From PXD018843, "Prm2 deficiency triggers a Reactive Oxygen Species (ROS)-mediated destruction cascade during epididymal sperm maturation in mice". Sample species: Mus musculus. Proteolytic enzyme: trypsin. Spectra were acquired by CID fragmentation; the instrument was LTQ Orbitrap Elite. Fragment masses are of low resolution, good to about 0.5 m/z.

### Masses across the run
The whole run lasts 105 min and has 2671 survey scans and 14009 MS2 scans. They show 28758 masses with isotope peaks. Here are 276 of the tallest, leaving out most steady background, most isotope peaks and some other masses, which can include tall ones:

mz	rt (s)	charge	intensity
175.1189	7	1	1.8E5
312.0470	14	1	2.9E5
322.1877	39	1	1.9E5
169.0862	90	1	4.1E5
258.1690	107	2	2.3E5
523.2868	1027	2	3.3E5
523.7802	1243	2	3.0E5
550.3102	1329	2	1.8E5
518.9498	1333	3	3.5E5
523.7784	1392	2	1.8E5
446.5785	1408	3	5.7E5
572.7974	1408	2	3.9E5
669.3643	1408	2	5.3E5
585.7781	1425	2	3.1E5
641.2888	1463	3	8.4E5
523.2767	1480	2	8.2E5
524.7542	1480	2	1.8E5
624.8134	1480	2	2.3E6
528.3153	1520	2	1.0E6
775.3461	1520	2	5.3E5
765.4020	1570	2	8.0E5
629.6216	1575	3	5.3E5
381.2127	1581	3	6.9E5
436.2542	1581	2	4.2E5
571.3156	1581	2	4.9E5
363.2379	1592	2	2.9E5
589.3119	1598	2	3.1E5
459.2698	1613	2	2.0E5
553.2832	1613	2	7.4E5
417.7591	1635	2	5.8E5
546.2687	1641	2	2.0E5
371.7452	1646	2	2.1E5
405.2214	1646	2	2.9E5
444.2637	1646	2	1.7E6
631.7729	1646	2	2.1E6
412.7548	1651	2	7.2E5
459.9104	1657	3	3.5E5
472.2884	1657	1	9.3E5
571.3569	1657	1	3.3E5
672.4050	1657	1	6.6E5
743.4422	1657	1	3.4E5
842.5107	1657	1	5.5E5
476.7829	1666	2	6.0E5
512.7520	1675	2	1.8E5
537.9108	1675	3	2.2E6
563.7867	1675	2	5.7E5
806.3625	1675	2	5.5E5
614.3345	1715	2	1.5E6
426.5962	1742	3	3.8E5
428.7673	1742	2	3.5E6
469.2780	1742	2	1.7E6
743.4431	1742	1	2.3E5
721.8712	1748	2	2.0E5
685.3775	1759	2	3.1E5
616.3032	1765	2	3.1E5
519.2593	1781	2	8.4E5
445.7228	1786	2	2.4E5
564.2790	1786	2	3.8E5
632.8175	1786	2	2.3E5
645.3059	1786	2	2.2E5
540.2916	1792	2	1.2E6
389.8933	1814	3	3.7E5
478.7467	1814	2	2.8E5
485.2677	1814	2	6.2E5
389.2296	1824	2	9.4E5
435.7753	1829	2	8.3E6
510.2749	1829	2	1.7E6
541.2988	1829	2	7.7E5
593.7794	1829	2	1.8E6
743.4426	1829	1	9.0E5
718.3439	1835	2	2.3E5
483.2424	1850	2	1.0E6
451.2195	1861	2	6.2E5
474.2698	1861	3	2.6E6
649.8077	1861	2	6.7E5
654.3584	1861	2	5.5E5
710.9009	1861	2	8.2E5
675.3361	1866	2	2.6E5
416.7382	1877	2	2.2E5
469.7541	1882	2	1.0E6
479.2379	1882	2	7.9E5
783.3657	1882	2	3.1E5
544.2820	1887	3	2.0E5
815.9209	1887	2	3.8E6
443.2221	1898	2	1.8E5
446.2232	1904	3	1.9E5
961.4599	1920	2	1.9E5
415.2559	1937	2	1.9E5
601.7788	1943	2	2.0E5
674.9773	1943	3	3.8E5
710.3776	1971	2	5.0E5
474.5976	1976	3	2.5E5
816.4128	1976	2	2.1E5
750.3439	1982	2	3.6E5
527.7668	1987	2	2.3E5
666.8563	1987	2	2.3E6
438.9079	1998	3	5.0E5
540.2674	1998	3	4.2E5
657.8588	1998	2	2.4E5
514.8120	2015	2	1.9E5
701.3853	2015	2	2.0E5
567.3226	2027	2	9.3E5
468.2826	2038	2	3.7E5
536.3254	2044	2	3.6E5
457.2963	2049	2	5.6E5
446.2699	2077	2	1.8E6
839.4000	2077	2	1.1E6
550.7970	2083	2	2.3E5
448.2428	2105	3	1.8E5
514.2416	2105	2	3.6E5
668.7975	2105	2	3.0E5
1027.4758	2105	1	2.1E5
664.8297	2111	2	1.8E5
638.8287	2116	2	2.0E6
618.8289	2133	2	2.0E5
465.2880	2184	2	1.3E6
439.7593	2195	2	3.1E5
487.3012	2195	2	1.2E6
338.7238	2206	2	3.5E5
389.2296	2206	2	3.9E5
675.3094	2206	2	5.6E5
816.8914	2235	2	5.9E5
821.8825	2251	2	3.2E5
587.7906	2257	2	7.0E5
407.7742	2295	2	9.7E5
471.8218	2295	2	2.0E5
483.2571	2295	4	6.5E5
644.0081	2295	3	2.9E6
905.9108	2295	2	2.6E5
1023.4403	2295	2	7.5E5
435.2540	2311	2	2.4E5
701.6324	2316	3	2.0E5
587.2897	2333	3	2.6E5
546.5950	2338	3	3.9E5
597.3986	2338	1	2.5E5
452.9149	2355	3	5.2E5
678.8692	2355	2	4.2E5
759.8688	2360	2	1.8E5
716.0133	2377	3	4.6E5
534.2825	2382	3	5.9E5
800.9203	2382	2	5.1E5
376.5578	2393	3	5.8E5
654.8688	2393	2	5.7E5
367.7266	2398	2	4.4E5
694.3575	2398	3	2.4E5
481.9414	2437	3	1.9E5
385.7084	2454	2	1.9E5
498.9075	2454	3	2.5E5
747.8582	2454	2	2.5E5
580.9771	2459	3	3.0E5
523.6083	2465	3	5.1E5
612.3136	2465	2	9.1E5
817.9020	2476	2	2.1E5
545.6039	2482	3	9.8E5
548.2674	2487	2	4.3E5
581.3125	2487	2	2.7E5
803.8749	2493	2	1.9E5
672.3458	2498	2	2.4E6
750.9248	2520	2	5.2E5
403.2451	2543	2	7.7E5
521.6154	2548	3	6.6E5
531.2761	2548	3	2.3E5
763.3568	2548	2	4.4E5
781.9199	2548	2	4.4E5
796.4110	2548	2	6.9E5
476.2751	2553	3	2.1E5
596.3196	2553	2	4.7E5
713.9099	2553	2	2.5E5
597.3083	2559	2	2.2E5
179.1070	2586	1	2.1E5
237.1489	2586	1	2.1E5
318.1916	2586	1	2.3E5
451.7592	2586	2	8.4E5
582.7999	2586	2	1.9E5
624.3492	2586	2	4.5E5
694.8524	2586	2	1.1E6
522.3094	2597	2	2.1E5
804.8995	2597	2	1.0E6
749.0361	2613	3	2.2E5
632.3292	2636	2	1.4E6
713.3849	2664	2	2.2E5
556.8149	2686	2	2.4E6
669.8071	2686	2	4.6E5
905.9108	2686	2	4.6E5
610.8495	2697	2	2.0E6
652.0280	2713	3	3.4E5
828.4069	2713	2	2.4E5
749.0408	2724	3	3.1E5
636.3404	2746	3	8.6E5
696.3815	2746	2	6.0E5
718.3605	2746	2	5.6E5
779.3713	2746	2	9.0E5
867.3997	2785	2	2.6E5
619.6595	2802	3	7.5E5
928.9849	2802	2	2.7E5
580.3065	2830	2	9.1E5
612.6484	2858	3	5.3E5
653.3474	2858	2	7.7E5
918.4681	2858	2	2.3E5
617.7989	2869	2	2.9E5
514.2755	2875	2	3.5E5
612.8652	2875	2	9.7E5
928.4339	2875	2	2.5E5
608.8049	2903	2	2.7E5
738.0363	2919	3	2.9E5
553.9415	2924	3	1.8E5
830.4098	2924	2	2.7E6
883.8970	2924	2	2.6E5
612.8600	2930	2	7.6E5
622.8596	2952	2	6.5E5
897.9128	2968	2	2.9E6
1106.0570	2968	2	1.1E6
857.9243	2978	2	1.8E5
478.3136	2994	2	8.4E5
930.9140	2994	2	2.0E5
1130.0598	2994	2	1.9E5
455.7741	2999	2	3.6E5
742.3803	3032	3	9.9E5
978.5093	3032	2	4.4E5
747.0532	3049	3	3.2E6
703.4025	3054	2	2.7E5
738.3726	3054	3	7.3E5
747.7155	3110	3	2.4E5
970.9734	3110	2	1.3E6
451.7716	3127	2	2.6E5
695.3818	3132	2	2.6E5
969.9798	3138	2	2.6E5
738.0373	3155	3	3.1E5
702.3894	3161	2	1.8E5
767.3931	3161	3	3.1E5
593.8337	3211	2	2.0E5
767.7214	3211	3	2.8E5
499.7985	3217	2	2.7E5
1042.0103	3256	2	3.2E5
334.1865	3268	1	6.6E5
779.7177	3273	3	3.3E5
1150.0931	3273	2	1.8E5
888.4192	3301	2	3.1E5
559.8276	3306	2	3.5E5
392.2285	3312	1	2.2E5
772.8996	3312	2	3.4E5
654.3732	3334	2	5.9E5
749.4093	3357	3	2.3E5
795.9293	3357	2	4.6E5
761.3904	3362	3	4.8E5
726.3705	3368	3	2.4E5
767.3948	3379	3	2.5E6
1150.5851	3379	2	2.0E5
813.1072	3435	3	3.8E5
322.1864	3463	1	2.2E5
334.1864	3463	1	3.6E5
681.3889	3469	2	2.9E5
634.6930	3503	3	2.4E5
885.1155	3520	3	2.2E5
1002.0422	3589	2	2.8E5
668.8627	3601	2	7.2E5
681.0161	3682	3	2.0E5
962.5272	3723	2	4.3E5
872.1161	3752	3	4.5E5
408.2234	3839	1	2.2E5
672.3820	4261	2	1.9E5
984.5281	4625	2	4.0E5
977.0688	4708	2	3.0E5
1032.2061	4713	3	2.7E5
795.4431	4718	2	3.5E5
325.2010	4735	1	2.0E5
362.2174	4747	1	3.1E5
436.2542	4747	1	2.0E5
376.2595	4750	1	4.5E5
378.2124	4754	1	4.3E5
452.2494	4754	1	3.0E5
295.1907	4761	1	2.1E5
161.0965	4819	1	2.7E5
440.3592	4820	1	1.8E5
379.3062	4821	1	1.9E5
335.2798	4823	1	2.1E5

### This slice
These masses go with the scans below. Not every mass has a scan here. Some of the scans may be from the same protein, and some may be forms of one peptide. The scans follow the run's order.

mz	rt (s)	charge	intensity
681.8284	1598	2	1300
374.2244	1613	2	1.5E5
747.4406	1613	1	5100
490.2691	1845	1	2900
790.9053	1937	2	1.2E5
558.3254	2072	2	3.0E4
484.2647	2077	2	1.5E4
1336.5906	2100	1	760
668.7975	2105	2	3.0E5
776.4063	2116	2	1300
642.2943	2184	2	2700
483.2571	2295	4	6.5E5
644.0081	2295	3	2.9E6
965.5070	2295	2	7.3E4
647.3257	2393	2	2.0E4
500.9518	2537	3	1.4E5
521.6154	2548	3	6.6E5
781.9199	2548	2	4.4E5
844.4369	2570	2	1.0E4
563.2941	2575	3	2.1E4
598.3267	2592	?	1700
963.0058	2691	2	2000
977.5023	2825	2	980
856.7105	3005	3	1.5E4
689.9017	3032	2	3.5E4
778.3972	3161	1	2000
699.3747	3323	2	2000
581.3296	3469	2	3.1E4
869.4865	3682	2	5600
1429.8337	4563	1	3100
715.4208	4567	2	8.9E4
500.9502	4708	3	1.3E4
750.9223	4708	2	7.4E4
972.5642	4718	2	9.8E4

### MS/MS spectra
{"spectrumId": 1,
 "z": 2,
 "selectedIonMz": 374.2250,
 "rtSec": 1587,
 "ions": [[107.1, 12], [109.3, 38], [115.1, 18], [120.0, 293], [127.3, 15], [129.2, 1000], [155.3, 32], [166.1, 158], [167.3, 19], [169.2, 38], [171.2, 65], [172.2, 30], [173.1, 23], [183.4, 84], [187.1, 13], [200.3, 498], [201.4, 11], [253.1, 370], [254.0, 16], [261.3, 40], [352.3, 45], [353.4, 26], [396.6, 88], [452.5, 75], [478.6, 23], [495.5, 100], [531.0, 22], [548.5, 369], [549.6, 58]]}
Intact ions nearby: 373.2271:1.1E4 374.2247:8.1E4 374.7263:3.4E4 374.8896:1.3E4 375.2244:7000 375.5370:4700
Annotation: b(2) at 200.3, y(2) at 253.1, y(5) at 548.5, imm. F at 120.0, y(1) at 166.1, b(5) at 495.5, b(4) at 396.6, b(2)-NH3 at 183.4, y(5) isotope at 549.6, y(3) at 352.3, b(5)-NH3 at 478.6
Peptide call: AKPVVSF
How sure: probable
Next best: -

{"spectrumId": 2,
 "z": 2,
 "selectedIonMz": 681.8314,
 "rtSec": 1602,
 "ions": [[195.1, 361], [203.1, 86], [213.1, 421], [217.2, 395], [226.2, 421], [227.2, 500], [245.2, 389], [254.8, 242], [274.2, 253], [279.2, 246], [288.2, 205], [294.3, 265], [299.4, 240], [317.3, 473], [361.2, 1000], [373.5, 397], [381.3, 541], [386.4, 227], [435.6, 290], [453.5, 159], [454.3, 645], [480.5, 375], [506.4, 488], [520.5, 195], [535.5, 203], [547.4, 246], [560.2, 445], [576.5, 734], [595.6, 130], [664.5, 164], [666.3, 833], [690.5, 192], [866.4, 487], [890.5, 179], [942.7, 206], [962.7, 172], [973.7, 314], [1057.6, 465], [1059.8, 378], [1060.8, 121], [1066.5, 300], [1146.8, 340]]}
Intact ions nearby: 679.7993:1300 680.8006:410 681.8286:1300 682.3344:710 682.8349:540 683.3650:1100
Annotation: y(3) at 361.2, y(5) at 576.5, b(2) at 217.2, y(10) at 1059.8, y(11) at 1146.8, y(2) at 274.2, y(10) isotope at 1060.8
Peptide call: SESSPADLSQSVR
How sure: unlikely
Next best: -

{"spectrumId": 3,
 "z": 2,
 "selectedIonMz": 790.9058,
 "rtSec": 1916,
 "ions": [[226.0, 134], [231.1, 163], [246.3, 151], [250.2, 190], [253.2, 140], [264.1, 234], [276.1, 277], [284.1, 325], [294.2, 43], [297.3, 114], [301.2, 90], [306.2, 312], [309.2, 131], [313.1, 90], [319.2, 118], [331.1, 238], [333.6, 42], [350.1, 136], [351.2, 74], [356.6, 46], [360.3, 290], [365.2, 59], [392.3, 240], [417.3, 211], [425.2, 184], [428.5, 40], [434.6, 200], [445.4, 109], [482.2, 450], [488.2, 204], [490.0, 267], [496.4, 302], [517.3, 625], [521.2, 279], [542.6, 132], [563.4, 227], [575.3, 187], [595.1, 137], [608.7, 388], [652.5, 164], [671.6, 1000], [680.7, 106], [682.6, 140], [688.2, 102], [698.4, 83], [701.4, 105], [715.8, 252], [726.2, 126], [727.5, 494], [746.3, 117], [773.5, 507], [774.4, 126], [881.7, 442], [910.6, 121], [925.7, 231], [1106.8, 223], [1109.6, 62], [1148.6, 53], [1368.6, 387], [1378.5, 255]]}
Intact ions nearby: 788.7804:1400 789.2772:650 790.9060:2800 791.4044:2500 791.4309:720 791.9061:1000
Annotation: y(6) at 671.6, y(8) at 881.7, y(13) at 1368.6, b(5) at 496.4, y(3) at 331.1, b(9) at 910.6, y(4) at 445.4, y(4)-NH3 at 428.5
Peptide call: IVPGEGM[+15.9949]PLPENPSK
How sure: confident
Next best: -

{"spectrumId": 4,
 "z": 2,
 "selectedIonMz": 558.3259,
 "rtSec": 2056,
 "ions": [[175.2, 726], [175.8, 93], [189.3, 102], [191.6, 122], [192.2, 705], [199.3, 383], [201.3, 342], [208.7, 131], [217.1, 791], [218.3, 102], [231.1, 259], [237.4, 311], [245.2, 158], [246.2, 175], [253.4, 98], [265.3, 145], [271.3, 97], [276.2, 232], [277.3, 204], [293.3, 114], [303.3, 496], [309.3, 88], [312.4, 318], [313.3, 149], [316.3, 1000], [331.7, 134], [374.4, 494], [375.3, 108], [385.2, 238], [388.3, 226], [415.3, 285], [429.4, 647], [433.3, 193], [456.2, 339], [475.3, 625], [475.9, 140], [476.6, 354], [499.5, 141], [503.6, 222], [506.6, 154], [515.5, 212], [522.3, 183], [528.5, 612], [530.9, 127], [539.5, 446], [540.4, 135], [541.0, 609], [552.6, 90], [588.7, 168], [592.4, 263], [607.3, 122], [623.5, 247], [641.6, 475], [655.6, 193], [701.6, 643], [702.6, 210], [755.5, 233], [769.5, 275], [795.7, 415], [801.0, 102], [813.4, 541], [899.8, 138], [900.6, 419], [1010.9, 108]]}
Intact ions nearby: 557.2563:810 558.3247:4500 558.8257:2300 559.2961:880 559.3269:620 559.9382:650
Annotation: b(3) at 316.3, b(2) at 217.1, y(1) at 175.2, y(7) at 701.6, y(5) at 475.3, b(5) at 528.5, b(8) at 813.4, y(3) at 303.3, y(4) at 374.4, b(6) at 641.6, b(4) at 415.3, b(6)-H2O at 623.5, y(7) isotope at 702.6, y(2) at 246.2, y(9) at 899.8, y(4) isotope at 375.3, a(2) at 189.3
Peptide call: SEVVIITAGAR
How sure: confident
Next best: -

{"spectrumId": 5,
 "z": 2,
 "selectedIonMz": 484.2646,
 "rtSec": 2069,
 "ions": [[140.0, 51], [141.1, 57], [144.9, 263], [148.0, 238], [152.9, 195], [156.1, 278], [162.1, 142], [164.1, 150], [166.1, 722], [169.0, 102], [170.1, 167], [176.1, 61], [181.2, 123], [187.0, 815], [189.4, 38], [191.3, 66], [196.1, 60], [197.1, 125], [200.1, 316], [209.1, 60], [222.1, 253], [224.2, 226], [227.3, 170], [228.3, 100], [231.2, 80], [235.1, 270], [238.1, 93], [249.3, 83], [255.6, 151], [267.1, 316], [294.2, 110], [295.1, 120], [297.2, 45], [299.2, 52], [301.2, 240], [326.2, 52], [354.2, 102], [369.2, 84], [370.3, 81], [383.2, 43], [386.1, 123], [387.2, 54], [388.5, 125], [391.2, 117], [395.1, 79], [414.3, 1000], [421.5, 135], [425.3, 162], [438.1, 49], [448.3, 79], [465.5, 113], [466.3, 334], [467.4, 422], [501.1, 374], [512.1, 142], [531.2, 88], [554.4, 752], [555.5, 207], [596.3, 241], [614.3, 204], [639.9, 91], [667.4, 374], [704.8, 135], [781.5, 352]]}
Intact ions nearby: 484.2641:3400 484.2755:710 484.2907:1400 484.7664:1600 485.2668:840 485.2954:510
Annotation: b(4) at 414.3, b(2) at 187.0, y(5) at 554.4, y(4) at 467.4, y(6) at 667.4, y(7) at 781.5, y(1) at 156.1, b(6)-H2O at 596.3, b(3) at 301.2, y(5) isotope at 555.5, b(6) at 614.3, y(7)++ at 391.2, y(3) at 354.2, b(2)-H2O at 169.0
Peptide call: GENLSLVVH
How sure: confident
Next best: -

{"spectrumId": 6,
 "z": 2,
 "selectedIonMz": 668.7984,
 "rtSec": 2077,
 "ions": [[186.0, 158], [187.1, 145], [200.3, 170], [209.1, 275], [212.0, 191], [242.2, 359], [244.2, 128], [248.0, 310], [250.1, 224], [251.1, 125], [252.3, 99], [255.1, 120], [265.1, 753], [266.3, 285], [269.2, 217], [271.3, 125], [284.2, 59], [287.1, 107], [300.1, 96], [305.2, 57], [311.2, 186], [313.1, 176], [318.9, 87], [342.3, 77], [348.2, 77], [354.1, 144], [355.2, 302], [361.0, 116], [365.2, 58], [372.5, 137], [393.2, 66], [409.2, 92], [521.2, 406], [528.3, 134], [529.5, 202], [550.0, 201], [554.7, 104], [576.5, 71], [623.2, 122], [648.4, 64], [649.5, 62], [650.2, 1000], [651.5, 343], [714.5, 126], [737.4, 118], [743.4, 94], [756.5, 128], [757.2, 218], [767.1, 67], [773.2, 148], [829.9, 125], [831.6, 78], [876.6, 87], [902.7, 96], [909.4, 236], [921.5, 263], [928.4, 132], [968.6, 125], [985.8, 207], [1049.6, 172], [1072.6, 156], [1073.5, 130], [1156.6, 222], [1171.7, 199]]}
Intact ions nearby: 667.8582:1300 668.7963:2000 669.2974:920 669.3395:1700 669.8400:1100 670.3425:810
Annotation: y(2) at 265.1, b(11) at 1171.7, y(9) at 1049.6, b(10) at 1072.6, b(8) at 928.4, b(10) isotope at 1073.5, y(8) at 902.7, y(4) at 409.2
Peptide call: GETM[+15.9949]DLQHGSVF
How sure: confident
Next best: -

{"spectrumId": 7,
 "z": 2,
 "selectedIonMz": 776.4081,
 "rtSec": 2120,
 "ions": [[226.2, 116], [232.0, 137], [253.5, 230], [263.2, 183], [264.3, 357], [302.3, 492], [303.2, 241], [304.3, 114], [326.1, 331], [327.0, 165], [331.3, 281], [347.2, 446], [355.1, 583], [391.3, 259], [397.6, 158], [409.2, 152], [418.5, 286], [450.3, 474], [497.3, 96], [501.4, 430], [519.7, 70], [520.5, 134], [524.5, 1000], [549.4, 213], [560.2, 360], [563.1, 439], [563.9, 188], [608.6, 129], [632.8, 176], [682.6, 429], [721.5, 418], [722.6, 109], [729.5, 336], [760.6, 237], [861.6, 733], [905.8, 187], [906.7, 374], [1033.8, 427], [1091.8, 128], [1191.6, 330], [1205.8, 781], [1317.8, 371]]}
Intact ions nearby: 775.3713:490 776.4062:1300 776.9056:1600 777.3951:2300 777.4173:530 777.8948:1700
Annotation: y(11) at 1205.8, b(8) at 861.6, y(4) at 450.3, b(3) at 347.2, b(5)-H2O at 501.4, y(9) at 1033.8, b(4) at 418.5, b(7) at 760.6, y(8) at 905.8, b(5) at 519.7
Peptide call: FAQATQITQISSEK
How sure: confident
Next best: -

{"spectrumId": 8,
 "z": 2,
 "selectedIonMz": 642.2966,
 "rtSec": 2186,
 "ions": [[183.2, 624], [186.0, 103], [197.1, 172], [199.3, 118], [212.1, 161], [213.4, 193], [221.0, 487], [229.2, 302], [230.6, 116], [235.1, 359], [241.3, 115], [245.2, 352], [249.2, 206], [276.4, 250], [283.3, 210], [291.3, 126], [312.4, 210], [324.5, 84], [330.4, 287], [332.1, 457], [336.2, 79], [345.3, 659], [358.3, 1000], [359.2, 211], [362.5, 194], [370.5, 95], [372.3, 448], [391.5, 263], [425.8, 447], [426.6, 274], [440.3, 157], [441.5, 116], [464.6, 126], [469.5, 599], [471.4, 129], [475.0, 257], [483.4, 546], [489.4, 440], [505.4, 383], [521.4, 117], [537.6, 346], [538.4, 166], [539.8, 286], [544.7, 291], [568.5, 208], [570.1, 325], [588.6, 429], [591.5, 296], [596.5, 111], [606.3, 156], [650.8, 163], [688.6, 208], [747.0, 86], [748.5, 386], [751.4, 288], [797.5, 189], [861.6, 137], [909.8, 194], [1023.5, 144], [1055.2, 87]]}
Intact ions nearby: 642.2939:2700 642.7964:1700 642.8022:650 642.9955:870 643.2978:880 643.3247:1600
Annotation: b(3) at 358.3, y(4) at 537.6, b(2) at 229.2, a(3) at 330.4, y(2) at 276.4, b(3) isotope at 359.2, y(6) at 797.5, y(4) isotope at 538.4, b(7) at 861.6
Peptide call: LDEEFLNM[+15.9949]EK
How sure: confident
Next best: -

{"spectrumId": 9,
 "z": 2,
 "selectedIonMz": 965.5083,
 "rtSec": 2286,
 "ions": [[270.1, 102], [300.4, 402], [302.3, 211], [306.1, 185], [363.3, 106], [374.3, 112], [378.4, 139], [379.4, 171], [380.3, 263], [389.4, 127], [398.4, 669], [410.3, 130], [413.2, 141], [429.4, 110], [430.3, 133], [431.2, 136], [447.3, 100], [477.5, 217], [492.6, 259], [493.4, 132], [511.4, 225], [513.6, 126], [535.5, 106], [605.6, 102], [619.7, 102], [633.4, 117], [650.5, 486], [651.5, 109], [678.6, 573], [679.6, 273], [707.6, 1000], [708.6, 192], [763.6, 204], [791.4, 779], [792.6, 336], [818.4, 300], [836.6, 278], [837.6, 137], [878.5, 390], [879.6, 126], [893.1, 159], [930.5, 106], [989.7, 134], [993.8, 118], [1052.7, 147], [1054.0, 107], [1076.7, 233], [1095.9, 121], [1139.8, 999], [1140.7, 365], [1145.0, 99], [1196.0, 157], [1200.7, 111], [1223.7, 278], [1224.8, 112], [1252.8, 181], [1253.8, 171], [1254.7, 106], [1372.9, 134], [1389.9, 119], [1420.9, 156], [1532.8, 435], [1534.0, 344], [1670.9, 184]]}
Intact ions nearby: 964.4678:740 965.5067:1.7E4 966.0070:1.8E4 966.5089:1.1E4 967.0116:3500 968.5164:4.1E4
Annotation: y(6) at 707.6, y(10) at 1139.8, b(7) at 791.4, y(3) at 398.4, b(6) at 678.6, a(6) at 650.5, b(14) at 1532.8, b(3) at 300.4, b(8) at 878.5, y(10) isotope at 1140.7, b(14) isotope at 1534.0, b(7) isotope at 792.6, b(11) at 1223.7, y(7) at 836.6, b(6) isotope at 679.6, y(3)-H2O at 380.3, b(10)-H2O at 1076.7, y(4) at 511.4, a(7) at 763.6, y(6) isotope at 708.6, y(11) at 1252.8, y(11) isotope at 1253.8, y(9) at 1052.7, b(4) at 413.2, y(7) isotope at 837.6, y(12)-NH3 at 1372.9, a(5) at 513.6, b(8) isotope at 879.6, y(12) at 1389.9, b(11) isotope at 1224.8
Peptide call: GELIQHISSEEPVLHNK
How sure: confident
Next best: -

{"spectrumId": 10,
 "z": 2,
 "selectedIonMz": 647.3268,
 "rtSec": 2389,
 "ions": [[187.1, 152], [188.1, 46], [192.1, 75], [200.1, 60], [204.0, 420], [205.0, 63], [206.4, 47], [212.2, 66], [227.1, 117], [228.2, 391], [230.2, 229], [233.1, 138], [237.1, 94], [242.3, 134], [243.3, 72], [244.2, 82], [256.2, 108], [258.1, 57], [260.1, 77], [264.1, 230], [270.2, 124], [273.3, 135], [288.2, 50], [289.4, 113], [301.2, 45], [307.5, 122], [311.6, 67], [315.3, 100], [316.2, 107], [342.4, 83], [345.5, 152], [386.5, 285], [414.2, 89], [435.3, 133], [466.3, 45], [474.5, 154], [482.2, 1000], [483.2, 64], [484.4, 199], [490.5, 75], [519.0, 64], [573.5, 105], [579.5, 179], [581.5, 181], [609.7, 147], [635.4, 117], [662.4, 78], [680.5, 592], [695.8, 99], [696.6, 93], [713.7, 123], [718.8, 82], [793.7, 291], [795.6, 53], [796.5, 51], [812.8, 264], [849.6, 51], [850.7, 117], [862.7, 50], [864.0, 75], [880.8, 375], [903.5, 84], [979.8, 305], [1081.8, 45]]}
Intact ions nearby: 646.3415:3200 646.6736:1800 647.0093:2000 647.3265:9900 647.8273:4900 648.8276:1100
Against scan 5, this peptide measures about 326.12 Da heavier. Shared peaks include that scan's b(2), b(3) and b(4). Moved by the same mass: scan 5's y(1) to 482.2 (y(5) here), y(3) to 680.5 (y(7) here), y(4) to 793.7 (y(8) here), y(5) to 880.8 (y(9) here).
Annotation: y(5) at 482.2, y(7) at 680.5, y(9) at 880.8, y(8) at 793.7, a(4) at 386.5, b(8) at 812.8, b(5)-NH3 at 484.4, y(6) at 581.5, y(4) at 345.5, b(2) at 187.1, a(3) at 273.3, b(7) at 713.7, b(4) at 414.2, y(7)-H2O at 662.4, y(5) isotope at 483.2, b(8)-NH3 at 795.6, y(3) at 288.2, y(9)-H2O at 862.7, b(3) at 301.2
Peptide call: GENLSLVVHGPGD
How sure: confident
Next best: -

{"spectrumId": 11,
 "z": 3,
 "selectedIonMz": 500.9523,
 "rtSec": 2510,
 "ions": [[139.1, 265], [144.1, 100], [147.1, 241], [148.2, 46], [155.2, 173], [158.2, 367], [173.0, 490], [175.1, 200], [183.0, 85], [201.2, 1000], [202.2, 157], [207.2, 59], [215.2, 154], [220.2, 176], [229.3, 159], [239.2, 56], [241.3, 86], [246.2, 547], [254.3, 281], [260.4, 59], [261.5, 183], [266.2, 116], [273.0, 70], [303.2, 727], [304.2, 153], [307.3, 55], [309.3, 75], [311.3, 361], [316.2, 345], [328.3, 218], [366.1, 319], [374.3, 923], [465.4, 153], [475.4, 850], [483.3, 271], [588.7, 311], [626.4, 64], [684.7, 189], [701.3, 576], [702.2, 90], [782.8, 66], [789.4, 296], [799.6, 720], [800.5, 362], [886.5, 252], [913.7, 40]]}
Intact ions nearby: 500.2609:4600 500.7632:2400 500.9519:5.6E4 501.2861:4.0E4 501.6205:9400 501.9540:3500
Compared with scan 4, the neutral mass is about 385.20 Da heavier. Recurring here: scan 4's y(1), y(2), y(3), y(4) and y(5). Shifted by that mass: that scan's b(5) to 913.7 (b(9) here).
Annotation: b(2) at 201.2, y(4) at 374.3, y(5) at 475.4, y(3) at 303.2, y(2) at 246.2, b(3)-H2O at 254.3, y(1) at 175.1, b(2)-H2O at 183.0, b(9) at 913.7
Peptide call: VTANSEVVIITAGAR
How sure: confident
Next best: -

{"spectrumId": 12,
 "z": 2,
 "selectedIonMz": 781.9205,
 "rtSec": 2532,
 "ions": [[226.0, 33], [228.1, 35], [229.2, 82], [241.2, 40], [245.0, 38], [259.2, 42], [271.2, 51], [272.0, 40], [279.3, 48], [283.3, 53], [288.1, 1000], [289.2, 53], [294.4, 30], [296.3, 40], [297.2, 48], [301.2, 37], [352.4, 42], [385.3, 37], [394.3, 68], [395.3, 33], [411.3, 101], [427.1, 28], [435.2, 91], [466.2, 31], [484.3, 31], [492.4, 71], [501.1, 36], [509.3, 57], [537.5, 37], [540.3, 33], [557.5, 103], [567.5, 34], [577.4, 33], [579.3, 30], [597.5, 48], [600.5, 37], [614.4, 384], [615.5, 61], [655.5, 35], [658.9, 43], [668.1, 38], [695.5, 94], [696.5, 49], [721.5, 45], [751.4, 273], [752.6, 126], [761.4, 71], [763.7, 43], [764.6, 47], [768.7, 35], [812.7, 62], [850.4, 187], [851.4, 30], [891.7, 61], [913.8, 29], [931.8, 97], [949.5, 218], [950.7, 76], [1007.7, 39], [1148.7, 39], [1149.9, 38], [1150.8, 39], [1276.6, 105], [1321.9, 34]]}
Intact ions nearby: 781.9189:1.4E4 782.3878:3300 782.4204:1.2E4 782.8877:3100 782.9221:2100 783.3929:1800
Relative to scan 10, this peptide measures about 269.19 Da heavier. Shared peaks include scan 10's b(3). Moved by the same mass: that scan's y(3) to 557.5 (y(5) here), y(5) to 751.4 (y(7) here), y(6) to 850.4 (y(8) here).
Annotation: y(2) at 288.1, y(6) or b(6) at 614.4, y(7) at 751.4, y(9) or b(9) at 949.5, y(8) at 850.4, y(7) isotope at 752.6, y(5) at 557.5, y(2)-NH3 at 271.2, y(3)-H2O at 385.3, b(3) at 301.2, b(5) at 501.1, y(5)-NH3 at 540.3, b(5)-NH3 at 484.3, y(8) isotope at 851.4
Peptide call: GENLSLVVHGPGDIR
How sure: confident
Next best: -

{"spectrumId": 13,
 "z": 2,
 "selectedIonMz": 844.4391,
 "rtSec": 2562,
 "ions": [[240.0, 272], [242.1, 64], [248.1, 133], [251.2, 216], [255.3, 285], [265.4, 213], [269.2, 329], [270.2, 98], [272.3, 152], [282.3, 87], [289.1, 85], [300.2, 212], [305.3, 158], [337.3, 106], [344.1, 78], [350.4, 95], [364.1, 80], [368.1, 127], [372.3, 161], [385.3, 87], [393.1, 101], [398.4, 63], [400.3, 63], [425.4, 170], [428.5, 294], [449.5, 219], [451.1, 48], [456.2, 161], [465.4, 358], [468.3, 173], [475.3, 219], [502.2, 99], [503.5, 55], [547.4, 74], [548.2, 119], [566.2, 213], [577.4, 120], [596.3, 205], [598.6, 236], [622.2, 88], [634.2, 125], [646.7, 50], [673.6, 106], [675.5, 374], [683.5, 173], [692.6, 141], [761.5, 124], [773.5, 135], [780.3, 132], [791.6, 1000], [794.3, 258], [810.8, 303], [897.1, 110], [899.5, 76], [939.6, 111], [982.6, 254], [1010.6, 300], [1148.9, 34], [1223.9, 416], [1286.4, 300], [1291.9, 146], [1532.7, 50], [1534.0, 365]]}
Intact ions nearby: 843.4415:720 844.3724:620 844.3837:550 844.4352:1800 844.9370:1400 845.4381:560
Relative to scan 9, the neutral mass is about 242.14 Da lighter. The peaks in common include that scan's b(3), b(7), b(11) and b(14). Moved by the same mass: scan 9's y(4) to 269.2 (y(2) here), y(6) to 465.4 (y(4) here), y(9) to 810.8 (y(7) here), y(11) to 1010.6 (y(9) here).
Annotation: b(7) at 791.6, b(11) at 1223.9, y(4) at 465.4, y(2) at 269.2, y(7) at 810.8, y(9) at 1010.6, y(8)++ at 449.5, y(2)-H2O at 251.2, b(3) at 300.2, a(3) at 272.3, b(7)-H2O at 773.5, y(3) at 368.1, y(3)-H2O at 350.4, a(4) at 385.3, b(3)-H2O at 282.3, b(14) at 1532.7
Peptide call: GELIQHISSEEPVLH
How sure: confident
Next best: -

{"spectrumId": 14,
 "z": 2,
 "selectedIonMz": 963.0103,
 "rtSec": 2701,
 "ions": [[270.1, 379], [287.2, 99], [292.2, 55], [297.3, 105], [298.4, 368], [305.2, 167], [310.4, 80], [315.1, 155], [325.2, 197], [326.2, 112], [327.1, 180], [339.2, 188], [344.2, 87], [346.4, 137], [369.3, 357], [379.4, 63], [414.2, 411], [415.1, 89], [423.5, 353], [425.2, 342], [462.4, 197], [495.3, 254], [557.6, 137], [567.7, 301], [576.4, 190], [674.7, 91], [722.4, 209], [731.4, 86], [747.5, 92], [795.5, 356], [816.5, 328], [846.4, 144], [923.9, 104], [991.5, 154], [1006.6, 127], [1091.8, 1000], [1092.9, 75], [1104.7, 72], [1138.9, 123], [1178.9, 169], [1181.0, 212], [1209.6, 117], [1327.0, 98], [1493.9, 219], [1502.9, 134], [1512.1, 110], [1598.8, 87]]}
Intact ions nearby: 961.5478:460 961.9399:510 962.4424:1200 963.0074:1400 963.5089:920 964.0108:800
Annotation: y(10) at 1091.8, b(5) at 414.2, y(7) at 795.5, y(3) at 423.5, b(9)-H2O at 816.5, b(6)-H2O at 495.3, y(14)-H2O at 1493.9, y(11) at 1178.9, b(4) at 315.1, b(16) at 1502.9, y(14) at 1512.1, b(4)-H2O at 297.3, a(4) at 287.2, b(8) at 747.5, b(5) isotope at 415.1, b(17)-NH3 at 1598.8, y(2) at 310.4, y(10) isotope at 1092.9, y(2)-H2O at 292.2
Peptide call: SAGVVVSM[+15.9949]SPAQLGTTIYK
How sure: probable
Next best: -

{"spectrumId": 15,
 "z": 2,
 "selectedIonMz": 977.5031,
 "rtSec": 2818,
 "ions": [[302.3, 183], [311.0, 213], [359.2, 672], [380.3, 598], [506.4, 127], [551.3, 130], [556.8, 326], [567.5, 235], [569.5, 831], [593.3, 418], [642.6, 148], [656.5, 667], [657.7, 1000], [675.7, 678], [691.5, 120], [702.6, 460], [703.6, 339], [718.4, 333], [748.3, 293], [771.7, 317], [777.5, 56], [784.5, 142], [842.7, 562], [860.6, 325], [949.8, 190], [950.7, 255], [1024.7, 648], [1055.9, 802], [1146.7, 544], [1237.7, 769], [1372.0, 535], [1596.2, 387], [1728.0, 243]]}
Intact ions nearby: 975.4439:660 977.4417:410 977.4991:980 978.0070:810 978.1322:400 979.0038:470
Annotation: y(5) at 569.5, y(3) at 359.2, y(6) at 656.5, y(8) at 842.7, y(13) at 1372.0, a(6) at 702.6, b(15) at 1596.2, y(7) at 771.7, b(7)-NH3 at 784.5
Peptide call: VQPEEM[+15.9949]AVLVADSPISPR
How sure: probable
Next best: -

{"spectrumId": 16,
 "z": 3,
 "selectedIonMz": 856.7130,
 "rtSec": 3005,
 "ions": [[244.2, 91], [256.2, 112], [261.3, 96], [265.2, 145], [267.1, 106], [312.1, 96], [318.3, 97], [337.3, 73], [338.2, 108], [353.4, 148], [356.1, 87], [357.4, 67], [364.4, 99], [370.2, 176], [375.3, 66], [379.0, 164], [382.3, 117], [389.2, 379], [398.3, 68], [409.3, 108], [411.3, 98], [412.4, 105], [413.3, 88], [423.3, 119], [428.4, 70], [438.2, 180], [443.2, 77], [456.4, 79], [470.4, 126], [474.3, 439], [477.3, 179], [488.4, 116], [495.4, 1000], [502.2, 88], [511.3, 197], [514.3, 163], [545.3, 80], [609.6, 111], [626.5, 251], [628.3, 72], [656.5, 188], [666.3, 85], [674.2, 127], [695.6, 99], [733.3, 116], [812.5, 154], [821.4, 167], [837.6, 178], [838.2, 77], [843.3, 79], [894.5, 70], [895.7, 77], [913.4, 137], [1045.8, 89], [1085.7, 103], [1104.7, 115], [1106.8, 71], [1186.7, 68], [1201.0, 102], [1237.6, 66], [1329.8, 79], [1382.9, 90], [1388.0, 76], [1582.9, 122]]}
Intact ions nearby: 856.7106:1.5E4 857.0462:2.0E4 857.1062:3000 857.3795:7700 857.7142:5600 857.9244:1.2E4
Annotation: y(4) at 495.4, b(5) at 474.3, y(11)-H2O++ or b(7)-H2O at 656.5, y(4)-H2O at 477.3, b(8) at 837.6, b(7) at 674.2, y(9) at 1085.7, y(6) at 695.6, y(2) at 261.3, y(2)-NH3 at 244.2, b(5)-H2O at 456.4, y(11) at 1329.8, y(14)++ at 838.2, b(9) at 894.5, y(3) at 398.3
Peptide call: GDDGESIYGPTFEDENFSIPHNK
How sure: confident
Next best: -

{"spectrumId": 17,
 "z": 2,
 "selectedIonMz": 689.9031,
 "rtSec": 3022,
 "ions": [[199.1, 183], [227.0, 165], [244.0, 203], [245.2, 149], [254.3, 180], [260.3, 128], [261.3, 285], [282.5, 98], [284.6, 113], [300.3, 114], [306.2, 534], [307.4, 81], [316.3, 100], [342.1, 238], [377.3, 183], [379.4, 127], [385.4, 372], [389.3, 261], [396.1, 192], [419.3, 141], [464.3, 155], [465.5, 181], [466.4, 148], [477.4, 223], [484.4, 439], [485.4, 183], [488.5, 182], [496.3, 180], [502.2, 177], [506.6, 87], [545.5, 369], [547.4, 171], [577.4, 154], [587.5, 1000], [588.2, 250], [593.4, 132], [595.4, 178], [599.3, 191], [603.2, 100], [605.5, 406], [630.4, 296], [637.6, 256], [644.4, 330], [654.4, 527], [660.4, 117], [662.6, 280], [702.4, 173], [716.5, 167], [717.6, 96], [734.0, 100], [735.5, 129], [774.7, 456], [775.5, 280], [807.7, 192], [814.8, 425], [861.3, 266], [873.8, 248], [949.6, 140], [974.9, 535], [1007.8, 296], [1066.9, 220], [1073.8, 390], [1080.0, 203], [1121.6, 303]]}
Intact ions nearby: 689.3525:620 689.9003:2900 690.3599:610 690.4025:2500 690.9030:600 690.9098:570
Annotation: b(6)-H2O at 587.5, y(10) at 974.9, b(3) at 306.2, y(13)++ at 654.4, y(8) at 774.7, b(6) at 605.5, y(11) at 1073.8, b(7) at 662.6, y(9) at 873.8, a(4) at 377.3, b(5)-H2O at 488.5, y(5) at 547.4, y(2) at 260.3, y(6) at 660.4, b(5) at 506.6
Peptide call: AAYVTVGGITSVIK
How sure: confident
Next best: -

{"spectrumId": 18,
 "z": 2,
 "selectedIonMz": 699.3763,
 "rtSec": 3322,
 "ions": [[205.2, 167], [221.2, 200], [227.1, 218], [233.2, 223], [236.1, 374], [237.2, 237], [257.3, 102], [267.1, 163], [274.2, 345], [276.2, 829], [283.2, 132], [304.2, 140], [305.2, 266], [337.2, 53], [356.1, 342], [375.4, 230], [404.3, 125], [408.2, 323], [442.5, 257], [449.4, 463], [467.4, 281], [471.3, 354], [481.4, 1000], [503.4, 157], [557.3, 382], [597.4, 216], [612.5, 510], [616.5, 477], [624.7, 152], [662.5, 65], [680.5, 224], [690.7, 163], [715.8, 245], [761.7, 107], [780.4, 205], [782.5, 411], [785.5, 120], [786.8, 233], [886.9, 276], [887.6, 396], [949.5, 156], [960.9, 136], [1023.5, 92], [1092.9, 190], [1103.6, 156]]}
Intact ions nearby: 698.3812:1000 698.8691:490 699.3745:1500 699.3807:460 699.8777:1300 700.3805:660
Annotation: y(2) at 276.2, b(5) at 612.5, y(5) at 616.5, b(4) at 449.4, b(7) at 782.5, y(9)++ at 557.3, y(6) at 715.8, y(7) at 786.8, y(3) at 375.4, parent-H2O++ at 690.7, y(4) at 503.4, y(8) at 949.5, b(9) at 1023.5
Peptide call: GLDYYAVLQVTR
How sure: confident
Next best: -

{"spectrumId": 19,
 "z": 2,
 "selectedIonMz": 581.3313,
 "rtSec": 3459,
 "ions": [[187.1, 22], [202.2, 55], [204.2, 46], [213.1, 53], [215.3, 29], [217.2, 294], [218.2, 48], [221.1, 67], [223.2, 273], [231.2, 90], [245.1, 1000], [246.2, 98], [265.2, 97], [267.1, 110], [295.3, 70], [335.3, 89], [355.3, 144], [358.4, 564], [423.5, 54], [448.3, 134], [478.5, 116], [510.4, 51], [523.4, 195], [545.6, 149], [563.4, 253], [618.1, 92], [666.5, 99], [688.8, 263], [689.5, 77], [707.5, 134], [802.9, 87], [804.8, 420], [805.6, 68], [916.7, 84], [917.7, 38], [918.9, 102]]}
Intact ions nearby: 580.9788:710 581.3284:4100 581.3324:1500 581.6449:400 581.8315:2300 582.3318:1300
Annotation: b(2) at 245.1, b(3) at 358.4, y(8) at 804.8, a(2) at 217.2, y(5) at 545.6, b(9) at 916.7, y(8) isotope at 805.6
Peptide call: PFLGSDISVVK
How sure: possible
Next best: -

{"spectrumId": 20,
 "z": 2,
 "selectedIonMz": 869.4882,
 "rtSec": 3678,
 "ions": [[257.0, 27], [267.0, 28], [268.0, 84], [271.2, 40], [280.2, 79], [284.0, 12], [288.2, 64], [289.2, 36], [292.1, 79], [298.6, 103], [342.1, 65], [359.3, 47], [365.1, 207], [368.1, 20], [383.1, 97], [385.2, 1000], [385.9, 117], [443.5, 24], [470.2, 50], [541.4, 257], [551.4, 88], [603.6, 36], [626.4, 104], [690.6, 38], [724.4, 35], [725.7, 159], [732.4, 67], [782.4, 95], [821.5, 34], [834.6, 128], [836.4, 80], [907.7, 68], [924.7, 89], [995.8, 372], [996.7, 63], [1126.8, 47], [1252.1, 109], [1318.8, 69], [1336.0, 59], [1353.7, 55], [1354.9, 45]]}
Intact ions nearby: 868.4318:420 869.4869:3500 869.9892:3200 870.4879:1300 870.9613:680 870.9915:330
Annotation: y(3) at 385.2, y(10) at 995.8, y(5) at 541.4, y(7) at 725.7, b(8)-H2O or y(15)++ at 782.4, y(2) at 288.2, b(14)-H2O at 1336.0, b(14) at 1353.7, b(5) at 470.2, b(11) at 1126.8, y(2)-NH3 at 271.2, y(8)-H2O at 821.5
Peptide call: SSVPVWSGVNIAGVPLR
How sure: confident
Next best: -

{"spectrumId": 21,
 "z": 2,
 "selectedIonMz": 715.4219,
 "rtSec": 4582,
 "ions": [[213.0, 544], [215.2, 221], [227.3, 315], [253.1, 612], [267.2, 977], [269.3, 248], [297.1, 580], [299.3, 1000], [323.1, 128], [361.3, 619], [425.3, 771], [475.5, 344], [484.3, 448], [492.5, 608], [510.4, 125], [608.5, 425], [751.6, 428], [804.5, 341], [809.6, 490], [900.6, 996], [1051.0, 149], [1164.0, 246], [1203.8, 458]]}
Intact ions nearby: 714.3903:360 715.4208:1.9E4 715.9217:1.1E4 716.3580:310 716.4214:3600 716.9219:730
Annotation: y(2) at 267.2, b(4) at 425.3, y(11) at 1203.8, y(5) at 608.5, y(7) at 804.5, b(2) at 227.3, b(11) at 1164.0, b(10) at 1051.0
Peptide call: IIVVSNPVDILTF
How sure: confident
Next best: -

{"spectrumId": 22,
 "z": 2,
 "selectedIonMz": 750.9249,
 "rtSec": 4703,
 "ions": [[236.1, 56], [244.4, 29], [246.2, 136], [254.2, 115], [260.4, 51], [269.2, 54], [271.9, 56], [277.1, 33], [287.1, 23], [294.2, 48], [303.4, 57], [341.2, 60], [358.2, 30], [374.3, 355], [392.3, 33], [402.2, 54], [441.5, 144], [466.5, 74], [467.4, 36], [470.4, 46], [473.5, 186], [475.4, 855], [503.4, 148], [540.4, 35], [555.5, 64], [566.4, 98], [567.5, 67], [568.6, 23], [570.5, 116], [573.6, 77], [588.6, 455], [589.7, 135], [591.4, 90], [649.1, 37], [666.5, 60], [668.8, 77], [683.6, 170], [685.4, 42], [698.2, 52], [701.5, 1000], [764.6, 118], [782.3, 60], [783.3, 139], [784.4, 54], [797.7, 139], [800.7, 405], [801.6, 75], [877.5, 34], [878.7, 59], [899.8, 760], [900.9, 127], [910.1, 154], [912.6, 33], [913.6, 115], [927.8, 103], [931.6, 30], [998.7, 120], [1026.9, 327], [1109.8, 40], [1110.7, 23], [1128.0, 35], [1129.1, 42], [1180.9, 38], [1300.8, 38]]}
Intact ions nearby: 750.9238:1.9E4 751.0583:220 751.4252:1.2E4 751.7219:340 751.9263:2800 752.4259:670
The same neutral mass as scan 11, in a different charge state, but 37 min later. Shared peaks include scan 11's b(9), y(2), y(3), y(4) and y(5).
Annotation: y(7) or b(7) at 701.5, y(5) at 475.4, y(9) at 899.8, y(6) at 588.6, y(8) at 800.7, y(4) at 374.3, b(10) at 1026.9, b(5) at 473.5, b(7)-H2O or y(7)-H2O at 683.6, y(9)-H2O++ at 441.5, y(2) at 246.2, y(6) isotope at 589.7, y(9) isotope at 900.9, a(10) at 998.7, y(6)-H2O at 570.5, b(3)-H2O at 254.2, b(9) at 913.6, y(8) isotope at 801.6, y(3) at 303.4, b(11)-H2O at 1109.8, y(13) at 1300.8, b(12)-H2O at 1180.9, a(3) at 244.4
Peptide call: VTANSEVVIITAGAR
How sure: confident
Next best: -

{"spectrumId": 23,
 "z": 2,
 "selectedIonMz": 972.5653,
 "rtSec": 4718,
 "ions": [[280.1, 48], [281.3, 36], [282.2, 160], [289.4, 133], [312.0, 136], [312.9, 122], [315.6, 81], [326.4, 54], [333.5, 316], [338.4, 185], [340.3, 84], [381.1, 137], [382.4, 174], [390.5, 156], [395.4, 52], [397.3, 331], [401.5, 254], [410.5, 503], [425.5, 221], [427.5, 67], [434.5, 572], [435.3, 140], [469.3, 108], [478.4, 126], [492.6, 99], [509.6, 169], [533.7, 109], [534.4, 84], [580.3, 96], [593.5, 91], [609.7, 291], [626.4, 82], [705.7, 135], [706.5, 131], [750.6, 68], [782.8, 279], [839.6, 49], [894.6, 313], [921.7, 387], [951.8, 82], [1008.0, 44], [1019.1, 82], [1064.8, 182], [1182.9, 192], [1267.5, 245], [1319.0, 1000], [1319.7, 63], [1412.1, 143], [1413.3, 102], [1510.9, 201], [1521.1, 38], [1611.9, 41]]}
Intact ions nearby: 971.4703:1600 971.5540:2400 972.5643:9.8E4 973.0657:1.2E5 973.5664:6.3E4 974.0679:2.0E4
Annotation: y(11) at 1319.0, y(3) at 434.5, y(2) at 333.5, y(7) at 894.6, b(6)-NH3 at 609.7, b(4) at 425.5, b(14) at 1510.9, b(13) at 1412.1, b(7)-H2O at 705.7, y(4) at 533.7, b(6) at 626.4, b(3) at 326.4, b(15) at 1611.9
Peptide call: IIVVSNPVDILTFVTWK
How sure: confident
Next best: -

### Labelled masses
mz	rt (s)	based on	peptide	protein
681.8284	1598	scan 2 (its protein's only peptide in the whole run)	SESSPADLSQSVR (only a guess)	Proca1, if the peptide is right (rests on one peptide)
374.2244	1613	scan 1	AKPVVSF	Suclg1
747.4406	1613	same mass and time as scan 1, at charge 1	AKPVVSF	Suclg1
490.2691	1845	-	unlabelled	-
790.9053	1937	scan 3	IVPGEGM[+15.9949]PLPENPSK	Dnajb13
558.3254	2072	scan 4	SEVVIITAGAR	Ldhal6b
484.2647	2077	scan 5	GENLSLVVH	Sord
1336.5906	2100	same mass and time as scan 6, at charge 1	GETM[+15.9949]DLQHGSVF	Ldhal6b
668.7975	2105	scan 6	GETM[+15.9949]DLQHGSVF	Ldhal6b
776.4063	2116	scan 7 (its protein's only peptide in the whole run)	FAQATQITQISSEK	Spata32 (rests on one peptide)
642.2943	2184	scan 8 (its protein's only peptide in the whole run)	LDEEFLNM[+15.9949]EK	Sh3gl3 (rests on one peptide)
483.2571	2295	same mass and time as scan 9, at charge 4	GELIQHISSEEPVLHNK	Ldhal6b
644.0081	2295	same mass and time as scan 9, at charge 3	GELIQHISSEEPVLHNK	Ldhal6b
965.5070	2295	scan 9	GELIQHISSEEPVLHNK	Ldhal6b
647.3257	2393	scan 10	GENLSLVVHGPGD	Sord
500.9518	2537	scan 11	VTANSEVVIITAGAR	Ldhal6b
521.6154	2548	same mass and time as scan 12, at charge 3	GENLSLVVHGPGDIR	Sord
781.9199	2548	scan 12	GENLSLVVHGPGDIR	Sord
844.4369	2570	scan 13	GELIQHISSEEPVLH	Ldhal6b
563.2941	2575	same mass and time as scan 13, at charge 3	GELIQHISSEEPVLH	Ldhal6b
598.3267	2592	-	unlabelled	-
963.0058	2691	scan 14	SAGVVVSM[+15.9949]SPAQLGTTIYK	Suclg1
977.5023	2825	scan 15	VQPEEM[+15.9949]AVLVADSPISPR	Actl11
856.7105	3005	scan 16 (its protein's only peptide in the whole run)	GDDGESIYGPTFEDENFSIPHNK	Ppil6 (rests on one peptide)
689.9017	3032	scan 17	AAYVTVGGITSVIK	Sccpdh
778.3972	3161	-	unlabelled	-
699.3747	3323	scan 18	GLDYYAVLQVTR	Dnajb13
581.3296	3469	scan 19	PFLGSDISVVK (uncertain)	Sccpdh, if the peptide is right
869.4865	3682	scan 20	SSVPVWSGVNIAGVPLR	Ldhal6b
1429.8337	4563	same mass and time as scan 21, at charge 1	IIVVSNPVDILTF	Ldhal6b
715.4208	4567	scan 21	IIVVSNPVDILTF	Ldhal6b
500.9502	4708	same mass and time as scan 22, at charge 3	VTANSEVVIITAGAR	Ldhal6b
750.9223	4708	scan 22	VTANSEVVIITAGAR	Ldhal6b
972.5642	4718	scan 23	IIVVSNPVDILTFVTWK	Ldhal6b

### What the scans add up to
- Scans 1 and 14: 2 peptides of Succinate--CoA ligase [ADP/GDP-forming] subunit alpha, mitochondrial (Suclg1, Q9WUM5). These scans cover residues 279-285 and 320-338 of its 346 residues.
- Scans 3 and 18: 2 peptides of DnaJ homolog subfamily B member 13 (Dnajb13, Q80Y75). These scans cover residues 2-13 and 272-286 of its 316 residues.
- Scans 4, 6, 9, 11, 13, 20, 21, 22 and 23: 8 peptides of L-lactate dehydrogenase (Ldhal6b, Q8BVP2). These scans cover residues 56-72, 110-121, 135-149, 183-199 and 246-262 of its 382 residues.
- Scans 5, 10 and 12: 3 peptides of Sorbitol dehydrogenase (Sord, Q64442). These scans cover residues 7-21 of its 357 residues.